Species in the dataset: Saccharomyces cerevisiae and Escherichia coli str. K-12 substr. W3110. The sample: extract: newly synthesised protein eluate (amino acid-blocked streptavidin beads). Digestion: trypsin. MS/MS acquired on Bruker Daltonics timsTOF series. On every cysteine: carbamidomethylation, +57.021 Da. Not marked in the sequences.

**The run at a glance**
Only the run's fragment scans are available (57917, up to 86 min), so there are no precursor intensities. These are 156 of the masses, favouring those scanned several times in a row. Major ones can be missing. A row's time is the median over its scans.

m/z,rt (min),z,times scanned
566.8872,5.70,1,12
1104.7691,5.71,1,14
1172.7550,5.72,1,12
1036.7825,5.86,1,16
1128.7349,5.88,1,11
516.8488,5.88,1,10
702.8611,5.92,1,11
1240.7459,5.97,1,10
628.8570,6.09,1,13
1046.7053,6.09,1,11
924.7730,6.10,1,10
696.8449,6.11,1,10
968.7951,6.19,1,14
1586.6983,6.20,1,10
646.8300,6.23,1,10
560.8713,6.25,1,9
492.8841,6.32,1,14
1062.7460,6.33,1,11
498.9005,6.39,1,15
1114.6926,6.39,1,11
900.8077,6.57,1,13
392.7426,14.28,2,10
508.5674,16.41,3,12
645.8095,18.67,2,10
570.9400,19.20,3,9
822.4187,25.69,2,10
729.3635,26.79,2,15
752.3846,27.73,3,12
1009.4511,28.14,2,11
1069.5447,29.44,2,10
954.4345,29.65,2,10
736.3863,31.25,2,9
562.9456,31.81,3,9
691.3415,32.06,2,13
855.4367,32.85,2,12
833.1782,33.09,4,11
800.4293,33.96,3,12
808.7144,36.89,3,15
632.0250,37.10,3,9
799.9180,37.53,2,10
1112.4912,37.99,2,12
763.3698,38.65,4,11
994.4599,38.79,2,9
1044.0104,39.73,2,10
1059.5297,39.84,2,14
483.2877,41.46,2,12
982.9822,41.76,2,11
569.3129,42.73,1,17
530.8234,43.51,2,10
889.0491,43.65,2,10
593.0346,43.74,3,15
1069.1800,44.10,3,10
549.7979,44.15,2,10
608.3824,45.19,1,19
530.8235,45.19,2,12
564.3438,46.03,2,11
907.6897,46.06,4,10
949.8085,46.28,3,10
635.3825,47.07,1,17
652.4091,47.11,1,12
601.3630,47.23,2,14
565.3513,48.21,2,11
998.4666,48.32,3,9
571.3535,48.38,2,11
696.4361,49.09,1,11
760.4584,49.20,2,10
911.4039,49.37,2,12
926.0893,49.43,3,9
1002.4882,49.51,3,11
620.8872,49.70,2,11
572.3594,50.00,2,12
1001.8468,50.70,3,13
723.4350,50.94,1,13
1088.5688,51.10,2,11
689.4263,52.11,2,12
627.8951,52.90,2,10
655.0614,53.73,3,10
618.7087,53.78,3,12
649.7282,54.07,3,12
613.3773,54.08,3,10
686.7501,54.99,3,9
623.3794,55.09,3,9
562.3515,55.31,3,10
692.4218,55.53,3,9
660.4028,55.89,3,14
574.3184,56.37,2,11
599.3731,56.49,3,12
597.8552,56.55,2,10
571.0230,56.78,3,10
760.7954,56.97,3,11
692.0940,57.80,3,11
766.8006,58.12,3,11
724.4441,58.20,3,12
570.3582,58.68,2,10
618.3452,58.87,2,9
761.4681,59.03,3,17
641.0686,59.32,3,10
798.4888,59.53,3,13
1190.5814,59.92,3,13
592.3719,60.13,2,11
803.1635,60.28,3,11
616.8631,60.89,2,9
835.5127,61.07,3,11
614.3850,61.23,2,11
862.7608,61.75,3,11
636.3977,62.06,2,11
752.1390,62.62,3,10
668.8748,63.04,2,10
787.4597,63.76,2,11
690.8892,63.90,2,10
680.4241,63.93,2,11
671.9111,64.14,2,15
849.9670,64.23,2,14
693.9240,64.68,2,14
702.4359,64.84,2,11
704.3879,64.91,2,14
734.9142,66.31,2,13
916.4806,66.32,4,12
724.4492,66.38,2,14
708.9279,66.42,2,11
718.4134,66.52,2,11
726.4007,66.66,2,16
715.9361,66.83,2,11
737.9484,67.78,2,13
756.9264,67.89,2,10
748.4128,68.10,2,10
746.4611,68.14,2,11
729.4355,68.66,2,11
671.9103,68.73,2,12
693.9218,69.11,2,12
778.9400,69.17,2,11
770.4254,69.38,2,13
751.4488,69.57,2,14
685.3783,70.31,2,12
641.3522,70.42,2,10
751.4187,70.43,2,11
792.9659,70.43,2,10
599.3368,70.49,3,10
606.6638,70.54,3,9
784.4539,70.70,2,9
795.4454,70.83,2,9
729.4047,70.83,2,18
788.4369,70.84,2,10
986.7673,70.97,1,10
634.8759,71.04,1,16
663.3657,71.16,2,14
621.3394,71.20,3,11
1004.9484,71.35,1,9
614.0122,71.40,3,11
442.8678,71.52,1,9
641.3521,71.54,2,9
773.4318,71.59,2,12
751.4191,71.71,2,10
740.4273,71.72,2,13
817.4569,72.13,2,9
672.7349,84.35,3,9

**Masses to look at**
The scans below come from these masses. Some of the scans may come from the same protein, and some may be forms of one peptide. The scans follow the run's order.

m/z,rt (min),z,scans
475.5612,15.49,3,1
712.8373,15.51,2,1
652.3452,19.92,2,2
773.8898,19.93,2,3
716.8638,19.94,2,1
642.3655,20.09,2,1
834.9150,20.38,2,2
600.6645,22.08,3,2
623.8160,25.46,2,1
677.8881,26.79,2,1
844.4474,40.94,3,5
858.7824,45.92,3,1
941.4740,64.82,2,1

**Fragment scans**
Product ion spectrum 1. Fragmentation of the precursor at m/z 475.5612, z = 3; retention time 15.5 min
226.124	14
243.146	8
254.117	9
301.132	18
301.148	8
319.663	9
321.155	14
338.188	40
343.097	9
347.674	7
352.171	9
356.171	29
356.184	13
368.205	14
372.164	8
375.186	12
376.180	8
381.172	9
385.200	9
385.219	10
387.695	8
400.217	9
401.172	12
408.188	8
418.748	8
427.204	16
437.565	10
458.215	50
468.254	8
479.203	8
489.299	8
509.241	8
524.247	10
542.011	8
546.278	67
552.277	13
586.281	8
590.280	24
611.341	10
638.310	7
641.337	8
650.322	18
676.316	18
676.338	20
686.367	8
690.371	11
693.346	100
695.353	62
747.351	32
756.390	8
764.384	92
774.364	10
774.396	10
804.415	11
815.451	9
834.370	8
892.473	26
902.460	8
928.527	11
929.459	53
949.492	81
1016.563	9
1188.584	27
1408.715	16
Ion assignments: [(546.278, "y4"), (693.346, "y5"), (764.384, "y6"), (892.473, "y7"), (321.155, "y2-NH3"), (458.215, "y3-NH3"), (676.316, "y5-NH3"), (747.351, "y6-NH3"), (1188.584, "y10-H2O"), (356.171, "int. FAH"), (372.164, "int. AHY"), (385.219, "int. ANKA")]
First choice: M[Oxidation]AEANKAFAHYR
Match probability: 90%
Could also be: none

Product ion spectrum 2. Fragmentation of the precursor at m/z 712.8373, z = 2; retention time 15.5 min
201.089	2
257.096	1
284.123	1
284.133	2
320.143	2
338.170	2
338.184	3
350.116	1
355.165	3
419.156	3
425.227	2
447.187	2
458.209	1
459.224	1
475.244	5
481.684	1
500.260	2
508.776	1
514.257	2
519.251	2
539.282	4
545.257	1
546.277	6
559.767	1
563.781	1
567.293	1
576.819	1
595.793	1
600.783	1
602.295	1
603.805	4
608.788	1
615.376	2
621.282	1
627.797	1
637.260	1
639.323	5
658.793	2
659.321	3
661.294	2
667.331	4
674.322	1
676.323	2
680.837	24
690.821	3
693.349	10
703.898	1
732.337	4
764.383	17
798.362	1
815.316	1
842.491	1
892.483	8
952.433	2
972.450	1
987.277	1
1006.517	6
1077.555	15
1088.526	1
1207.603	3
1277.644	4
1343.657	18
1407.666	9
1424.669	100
The same neutral mass as scan 1, in a different charge state and at about the same time. Shared peaks include that scan's y4, y5, y6 and y7.
Ion assignments: [(338.184, "y2"), (475.244, "y3"), (546.277, "y4"), (693.349, "y5"), (764.383, "y6"), (892.483, "y7"), (1006.517, "y8"), (1077.555, "y9"), (539.282, "y9++"), (603.805, "y10++"), (1277.644, "y11"), (639.323, "y11++"), (419.156, "b4"), (661.294, "b6"), (732.337, "b7"), (458.209, "y3-NH3"), (676.323, "y5-NH3"), (284.123, "b3-CH4SO"), (680.837, "p-CH4SO++"), (1424.669, "p")]
First choice: M[Oxidation]AEANKAFAHYR
Match probability: 99%
Could also be: none

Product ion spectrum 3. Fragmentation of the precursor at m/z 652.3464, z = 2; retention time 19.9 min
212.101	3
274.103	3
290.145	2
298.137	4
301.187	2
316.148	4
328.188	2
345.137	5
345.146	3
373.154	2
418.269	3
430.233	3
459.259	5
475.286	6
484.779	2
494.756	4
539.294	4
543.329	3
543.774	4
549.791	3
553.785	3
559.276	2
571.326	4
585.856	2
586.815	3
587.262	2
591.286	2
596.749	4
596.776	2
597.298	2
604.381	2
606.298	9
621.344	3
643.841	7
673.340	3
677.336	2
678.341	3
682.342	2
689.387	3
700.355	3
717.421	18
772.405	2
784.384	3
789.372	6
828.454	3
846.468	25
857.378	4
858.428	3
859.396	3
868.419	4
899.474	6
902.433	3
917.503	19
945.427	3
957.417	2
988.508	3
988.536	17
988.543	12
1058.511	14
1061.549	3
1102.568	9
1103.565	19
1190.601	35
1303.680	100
Ion assignments: [(418.269, "y4"), (475.286, "y5"), (717.421, "y7"), (846.468, "y8"), (917.503, "y9"), (459.259, "y9++"), (988.543, "y10"), (1103.565, "y11"), (1190.601, "y12"), (316.148, "b3"), (587.262, "b6"), (1058.511, "b11"), (828.454, "y8-H2O"), (543.774, "y11-NH3++"), (298.137, "b3-H2O"), (868.419, "b9-H2O"), (559.276, "a6"), (1303.680, "p"), (274.103, "int. SDA"), (345.137, "int. SDAA")]
First choice: LSDAAENKGTAVK
Match probability: 99%
Could also be: none

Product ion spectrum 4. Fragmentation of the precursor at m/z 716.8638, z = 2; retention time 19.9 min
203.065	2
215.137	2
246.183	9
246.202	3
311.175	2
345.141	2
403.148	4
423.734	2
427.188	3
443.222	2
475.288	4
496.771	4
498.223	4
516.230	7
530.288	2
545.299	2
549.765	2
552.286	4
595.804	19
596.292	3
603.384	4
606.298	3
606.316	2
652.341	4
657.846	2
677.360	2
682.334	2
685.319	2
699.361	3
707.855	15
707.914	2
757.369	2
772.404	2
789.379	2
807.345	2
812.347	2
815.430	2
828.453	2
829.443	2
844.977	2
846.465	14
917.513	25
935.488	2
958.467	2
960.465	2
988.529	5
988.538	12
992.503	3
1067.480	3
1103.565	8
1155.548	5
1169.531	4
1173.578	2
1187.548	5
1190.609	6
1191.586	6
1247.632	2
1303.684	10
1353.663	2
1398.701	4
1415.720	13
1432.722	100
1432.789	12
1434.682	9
Against scan 3, the neutral mass is about 129.03 Da heavier. Recurring here: that scan's y5, y8, y9, y10, y11 and y12. Moved by the same mass: that scan's b11 to 1187.548 (b12 here).
Ion assignments: [(246.183, "y2"), (475.288, "y5"), (603.384, "y6"), (846.465, "y8"), (423.734, "y8++"), (917.513, "y9"), (988.538, "y10"), (1103.565, "y11"), (552.286, "y11++"), (1190.609, "y12"), (595.804, "y12++"), (1303.684, "y13"), (652.341, "y13++"), (516.230, "b5"), (1187.548, "b12"), (828.453, "y8-H2O"), (829.443, "y8-NH3"), (1173.578, "y12-NH3"), (427.188, "b4-H2O"), (498.223, "b5-H2O"), (812.347, "b8-H2O"), (549.765, "b11-H2O++"), (1169.531, "b12-H2O"), (215.137, "a2"), (707.855, "p-H2O++"), (1432.722, "p"), (203.065, "int. SD"), (345.141, "int. SDAA"), (443.222, "int. AENK")]
First choice: ELSDAAENKGTAVK
Match probability: 99%
Could also be: none

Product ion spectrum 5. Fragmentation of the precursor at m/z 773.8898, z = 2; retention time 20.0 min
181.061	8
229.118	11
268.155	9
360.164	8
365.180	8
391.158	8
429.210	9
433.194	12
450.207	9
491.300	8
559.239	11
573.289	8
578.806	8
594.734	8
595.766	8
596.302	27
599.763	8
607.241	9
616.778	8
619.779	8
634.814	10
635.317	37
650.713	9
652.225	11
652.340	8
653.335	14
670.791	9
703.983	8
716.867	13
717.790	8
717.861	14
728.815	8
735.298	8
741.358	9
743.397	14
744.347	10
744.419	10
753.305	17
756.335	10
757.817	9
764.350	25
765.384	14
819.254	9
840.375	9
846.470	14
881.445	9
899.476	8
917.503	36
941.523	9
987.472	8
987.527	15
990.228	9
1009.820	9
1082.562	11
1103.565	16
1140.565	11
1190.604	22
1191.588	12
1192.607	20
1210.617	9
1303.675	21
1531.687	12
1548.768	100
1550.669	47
Relative to scan 4, this peptide measures about 114.05 Da heavier. Recurring here: that scan's y8, y9, y11, y12, y13 and y13++.
Ion assignments: [(846.470, "y8"), (917.503, "y9"), (1103.565, "y11"), (1190.604, "y12"), (1303.675, "y13"), (652.340, "y13++"), (716.867, "y14++"), (559.239, "b5"), (765.384, "p-NH3++")]
First choice: NELSDAAENKGTAVK
Match probability: 99%
Could also be: none

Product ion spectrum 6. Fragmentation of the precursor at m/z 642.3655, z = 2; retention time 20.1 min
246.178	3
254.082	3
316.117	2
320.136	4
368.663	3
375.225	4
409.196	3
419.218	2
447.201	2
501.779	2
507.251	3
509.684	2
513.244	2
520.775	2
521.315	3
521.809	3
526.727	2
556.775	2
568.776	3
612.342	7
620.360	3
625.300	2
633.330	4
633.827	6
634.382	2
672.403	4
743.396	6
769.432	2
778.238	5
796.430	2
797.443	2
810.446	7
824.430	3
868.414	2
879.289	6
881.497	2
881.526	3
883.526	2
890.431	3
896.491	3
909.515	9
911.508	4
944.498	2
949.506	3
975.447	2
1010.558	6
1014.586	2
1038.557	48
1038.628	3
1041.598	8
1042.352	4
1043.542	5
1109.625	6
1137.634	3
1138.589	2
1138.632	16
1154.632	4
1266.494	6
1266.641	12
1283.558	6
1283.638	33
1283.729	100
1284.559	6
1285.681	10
Ion assignments: [(246.178, "y2"), (375.225, "y3"), (672.403, "y6"), (1041.598, "y9"), (521.315, "y9++"), (612.342, "b5"), (810.446, "b7"), (909.515, "b8"), (1038.557, "b9"), (1137.634, "b10"), (881.526, "a8"), (1010.558, "a9"), (1109.625, "a10"), (1283.729, "p")]
First choice: LENVRPTVEVK
Match probability: 98%
Could also be: none

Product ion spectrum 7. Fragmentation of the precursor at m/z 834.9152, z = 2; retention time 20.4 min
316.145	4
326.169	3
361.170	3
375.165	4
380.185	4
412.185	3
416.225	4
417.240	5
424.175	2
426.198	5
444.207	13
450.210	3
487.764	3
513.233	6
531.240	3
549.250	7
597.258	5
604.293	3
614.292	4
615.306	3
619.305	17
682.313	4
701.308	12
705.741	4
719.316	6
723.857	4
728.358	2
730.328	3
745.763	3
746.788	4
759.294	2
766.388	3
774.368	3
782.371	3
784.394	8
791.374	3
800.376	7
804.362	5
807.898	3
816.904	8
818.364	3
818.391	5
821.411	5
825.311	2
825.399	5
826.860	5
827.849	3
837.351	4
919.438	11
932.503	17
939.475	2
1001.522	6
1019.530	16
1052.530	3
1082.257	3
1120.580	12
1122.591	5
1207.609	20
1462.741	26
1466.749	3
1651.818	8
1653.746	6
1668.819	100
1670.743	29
Ion assignments: [(417.240, "y4"), (619.305, "y6"), (932.503, "y9"), (1019.530, "y10"), (1120.580, "y11"), (1207.609, "y12"), (1466.749, "y15"), (784.394, "y16++"), (361.170, "b4"), (549.250, "b6"), (1001.522, "y10-H2O"), (444.207, "b5-H2O"), (531.240, "b6-H2O"), (719.316, "b8-H2O"), (818.391, "b9-H2O"), (919.438, "b10-H2O"), (1668.819, "p")]
First choice: TTASTSTSVTLSDAQAK
Match probability: 99%
Could also be: none

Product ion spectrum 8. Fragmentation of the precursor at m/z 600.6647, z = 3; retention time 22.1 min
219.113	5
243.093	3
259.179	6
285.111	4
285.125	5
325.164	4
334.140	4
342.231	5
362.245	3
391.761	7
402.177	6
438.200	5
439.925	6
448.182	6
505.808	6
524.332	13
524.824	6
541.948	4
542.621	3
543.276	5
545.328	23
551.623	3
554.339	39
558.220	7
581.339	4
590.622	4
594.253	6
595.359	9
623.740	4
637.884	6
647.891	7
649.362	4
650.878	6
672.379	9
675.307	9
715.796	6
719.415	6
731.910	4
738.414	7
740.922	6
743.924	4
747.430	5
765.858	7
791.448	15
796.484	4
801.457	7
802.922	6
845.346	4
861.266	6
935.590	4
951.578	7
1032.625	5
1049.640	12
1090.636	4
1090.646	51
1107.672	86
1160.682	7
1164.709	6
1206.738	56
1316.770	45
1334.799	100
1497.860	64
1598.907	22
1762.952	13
Ion assignments: [(391.761, "y6++"), (505.808, "y8++"), (1107.672, "y9"), (554.339, "y9++"), (1206.738, "y10"), (1334.799, "y11"), (1497.860, "y12"), (1598.907, "y13"), (594.253, "b6"), (1090.646, "y9-NH3"), (595.359, "y10-NH3++"), (740.922, "y12-NH3++"), (791.448, "y13-NH3++"), (448.182, "b5-H2O"), (675.307, "b7-H2O"), (581.339, "int. PVEVR")]
First choice: GGSTYQVPVEVRPVRR
Match probability: 99%
Could also be: none

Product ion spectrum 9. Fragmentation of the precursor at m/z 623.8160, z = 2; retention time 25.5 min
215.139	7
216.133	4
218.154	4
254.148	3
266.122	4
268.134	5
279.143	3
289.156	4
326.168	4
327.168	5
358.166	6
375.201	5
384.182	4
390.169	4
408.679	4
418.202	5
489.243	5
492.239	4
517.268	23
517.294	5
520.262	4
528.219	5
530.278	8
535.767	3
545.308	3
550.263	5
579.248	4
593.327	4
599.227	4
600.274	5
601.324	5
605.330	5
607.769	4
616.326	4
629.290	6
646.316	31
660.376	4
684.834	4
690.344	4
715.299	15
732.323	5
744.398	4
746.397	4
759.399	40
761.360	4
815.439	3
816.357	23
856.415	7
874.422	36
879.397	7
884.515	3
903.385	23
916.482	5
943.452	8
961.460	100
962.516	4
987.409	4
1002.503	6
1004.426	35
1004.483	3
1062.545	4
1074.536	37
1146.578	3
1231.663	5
Ion assignments: [(418.202, "y3"), (517.268, "y4"), (646.316, "y5"), (759.399, "y6"), (874.422, "y7"), (961.460, "y8"), (1074.536, "y9"), (601.324, "b6"), (629.290, "y5-NH3"), (856.415, "y7-H2O"), (943.452, "y8-H2O")]
First choice: TAISDLEVENR
Match probability: 99%
Could also be: none
Probable second peptide in the scan: EITSTDDFYR, charge 2, m/z 623.78; its peaks: y4 600.274, y5 715.299, y7 903.385, y8 1004.426

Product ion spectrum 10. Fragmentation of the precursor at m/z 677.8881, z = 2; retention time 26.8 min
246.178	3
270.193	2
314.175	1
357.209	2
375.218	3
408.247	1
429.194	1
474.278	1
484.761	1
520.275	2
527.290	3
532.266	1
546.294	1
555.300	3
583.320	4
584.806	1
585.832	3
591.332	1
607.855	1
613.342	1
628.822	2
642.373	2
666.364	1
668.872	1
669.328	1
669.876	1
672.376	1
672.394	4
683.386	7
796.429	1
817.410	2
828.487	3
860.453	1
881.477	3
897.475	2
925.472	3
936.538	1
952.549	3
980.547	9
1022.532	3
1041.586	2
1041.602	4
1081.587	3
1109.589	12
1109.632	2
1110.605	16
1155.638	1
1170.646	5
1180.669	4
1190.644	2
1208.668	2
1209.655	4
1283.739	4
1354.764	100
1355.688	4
Compared with scan 6, this peptide measures about 71.05 Da heavier. Recurring here: scan 6's y2, y3, y6 and y9. Moved by the same mass: scan 6's b5 to 683.386 (b6 here), b7 to 881.477 (b8 here), b8 to 980.547 (b9 here), b9 to 1109.589 (b10 here), b10 to 1208.668 (b11 here).
Ion assignments: [(246.178, "y2"), (375.218, "y3"), (672.394, "y6"), (828.487, "y7"), (1041.602, "y9"), (1170.646, "y10"), (585.832, "y10++"), (1283.739, "y11"), (642.373, "y11++"), (314.175, "b3"), (527.290, "b5"), (683.386, "b6"), (881.477, "b8"), (980.547, "b9"), (1109.589, "b10"), (555.300, "b10++"), (1208.668, "b11"), (357.209, "y3-H2O"), (666.364, "b6-NH3"), (546.294, "b10-H2O++"), (1190.644, "b11-H2O"), (1180.669, "a11"), (668.872, "p-H2O++"), (1354.764, "p")]
First choice: ALENVRPTVEVK
Match probability: 99%
Could also be: none

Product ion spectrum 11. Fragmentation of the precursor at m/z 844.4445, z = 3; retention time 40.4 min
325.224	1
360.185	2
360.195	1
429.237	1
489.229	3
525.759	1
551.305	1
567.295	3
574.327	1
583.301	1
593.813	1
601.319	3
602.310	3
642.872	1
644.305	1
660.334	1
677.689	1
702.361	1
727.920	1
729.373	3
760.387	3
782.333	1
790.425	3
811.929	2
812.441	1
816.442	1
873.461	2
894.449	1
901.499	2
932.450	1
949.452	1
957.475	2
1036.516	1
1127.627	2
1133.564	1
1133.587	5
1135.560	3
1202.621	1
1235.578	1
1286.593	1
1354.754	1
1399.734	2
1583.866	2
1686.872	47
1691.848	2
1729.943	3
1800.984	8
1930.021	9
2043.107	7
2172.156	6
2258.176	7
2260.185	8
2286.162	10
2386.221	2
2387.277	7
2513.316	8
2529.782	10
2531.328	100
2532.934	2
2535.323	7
Ion assignments: [(1354.754, "y12"), (1729.943, "y15"), (1800.984, "y16"), (1930.021, "y17"), (2043.107, "y18"), (2172.156, "y19"), (2387.277, "y21"), (360.185, "b4"), (489.229, "b5"), (602.310, "b6"), (949.452, "b9"), (2286.162, "b21"), (932.450, "b9-NH3"), (2531.328, "p")]
First choice: SGKSELEAFEVALENVRPTVEVK
Match probability: 90%
Could also be: none
Probable second peptide in the scan: IELSSAQQTDVNLPYITADATGPK, charge 3, m/z 844.76; its peaks: b6 601.319, b7 729.373, y9 873.461, y11 1133.587

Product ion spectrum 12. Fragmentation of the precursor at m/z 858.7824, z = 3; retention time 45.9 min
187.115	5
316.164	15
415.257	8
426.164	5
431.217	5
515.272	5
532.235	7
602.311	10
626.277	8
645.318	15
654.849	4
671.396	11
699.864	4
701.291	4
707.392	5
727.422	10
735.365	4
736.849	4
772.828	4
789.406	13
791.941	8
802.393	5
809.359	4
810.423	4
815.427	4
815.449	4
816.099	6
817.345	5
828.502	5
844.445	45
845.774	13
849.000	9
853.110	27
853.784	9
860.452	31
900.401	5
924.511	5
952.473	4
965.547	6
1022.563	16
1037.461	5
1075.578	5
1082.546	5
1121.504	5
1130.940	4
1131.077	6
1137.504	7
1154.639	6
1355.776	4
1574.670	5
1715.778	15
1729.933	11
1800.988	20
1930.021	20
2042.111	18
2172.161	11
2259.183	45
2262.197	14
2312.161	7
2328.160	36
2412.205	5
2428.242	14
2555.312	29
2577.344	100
Ion assignments: [(828.502, "y7"), (727.422, "y13++"), (791.941, "y14++"), (1729.933, "y15"), (1800.988, "y16"), (1930.021, "y17"), (2172.161, "y19"), (2259.183, "y20"), (316.164, "b3"), (532.235, "b5"), (645.318, "b6"), (1121.504, "b10"), (2428.242, "b22"), (2312.161, "b21-NH3"), (853.110, "p-NH3+++")]
First choice: [Carbamyl]-SGKSELEAFEVALENVRPTVEVK
Match probability: 30%
Could also be: SGK[Carbamyl]SELEAFEVALENVRPTVEVK, probability 10%; something else, probability 60%
The doubt is over which residue is modified.

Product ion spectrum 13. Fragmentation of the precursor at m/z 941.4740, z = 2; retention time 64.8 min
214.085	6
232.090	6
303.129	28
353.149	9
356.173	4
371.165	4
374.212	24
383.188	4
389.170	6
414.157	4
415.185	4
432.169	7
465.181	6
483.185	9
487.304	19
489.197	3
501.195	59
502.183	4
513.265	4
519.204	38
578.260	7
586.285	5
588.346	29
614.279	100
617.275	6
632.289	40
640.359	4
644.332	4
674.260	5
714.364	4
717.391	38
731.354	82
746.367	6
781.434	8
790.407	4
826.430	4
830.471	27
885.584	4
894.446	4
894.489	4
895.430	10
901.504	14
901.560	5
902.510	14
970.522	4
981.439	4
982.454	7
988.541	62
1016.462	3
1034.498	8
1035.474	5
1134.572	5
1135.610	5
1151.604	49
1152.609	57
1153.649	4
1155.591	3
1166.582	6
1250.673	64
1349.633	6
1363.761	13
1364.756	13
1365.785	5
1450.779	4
Ion assignments: [(374.212, "y3"), (487.304, "y4"), (588.346, "y5"), (717.391, "y6"), (830.471, "y7"), (901.504, "y8"), (988.541, "y9"), (1151.604, "y10"), (1250.673, "y11"), (1363.761, "y12"), (1450.779, "y13"), (790.407, "y14++"), (232.090, "b2"), (303.129, "b3"), (432.169, "b4"), (519.204, "b5"), (632.289, "b6"), (731.354, "b7"), (981.439, "b9"), (970.522, "y9-H2O"), (1134.572, "y10-NH3"), (214.085, "b2-H2O"), (414.157, "b4-H2O"), (501.195, "b5-H2O"), (614.279, "b6-H2O"), (1034.498, "b10-H2O"), (902.510, "y8 M+1"), (1152.609, "y10 M+1"), (1364.756, "y12 M+1")]
First choice: [Carbamyl]-STAESIVYSALETLAQR
Match probability: 90%
Could also be: none

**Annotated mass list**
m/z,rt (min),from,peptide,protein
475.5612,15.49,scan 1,M[Oxidation]AEANKAFAHYR,rpsG
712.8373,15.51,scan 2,M[Oxidation]AEANKAFAHYR,rpsG
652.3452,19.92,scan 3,LSDAAENKGTAVK,rpsG
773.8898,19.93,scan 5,NELSDAAENKGTAVK,rpsG
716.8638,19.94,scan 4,ELSDAAENKGTAVK,rpsG
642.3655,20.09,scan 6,LENVRPTVEVK,rpsG
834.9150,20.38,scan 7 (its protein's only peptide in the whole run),TTASTSTSVTLSDAQAK,flgM (rests on one peptide)
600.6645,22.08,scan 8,GGSTYQVPVEVRPVRR,rpsG
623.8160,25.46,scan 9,TAISDLEVENR,valS
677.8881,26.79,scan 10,ALENVRPTVEVK,rpsG
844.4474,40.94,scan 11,SGKSELEAFEVALENVRPTVEVK,rpsG
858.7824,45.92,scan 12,[Carbamyl]-SGKSELEAFEVALENVRPTVEVK (only a guess),"rpsG, if the peptide is right"
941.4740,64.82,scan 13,[Carbamyl]-STAESIVYSALETLAQR,rpsG

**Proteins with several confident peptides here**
- Scans 1, 2, 3, 4, 5, 6, 8, 10, 11 and 13: 9 peptides of Small ribosomal subunit protein uS7 (rpsG, P66607). These scans cover residues 37-76, 81-96, 122-136 and 144-155 of its 156 residues. Scan 12 may belong here too.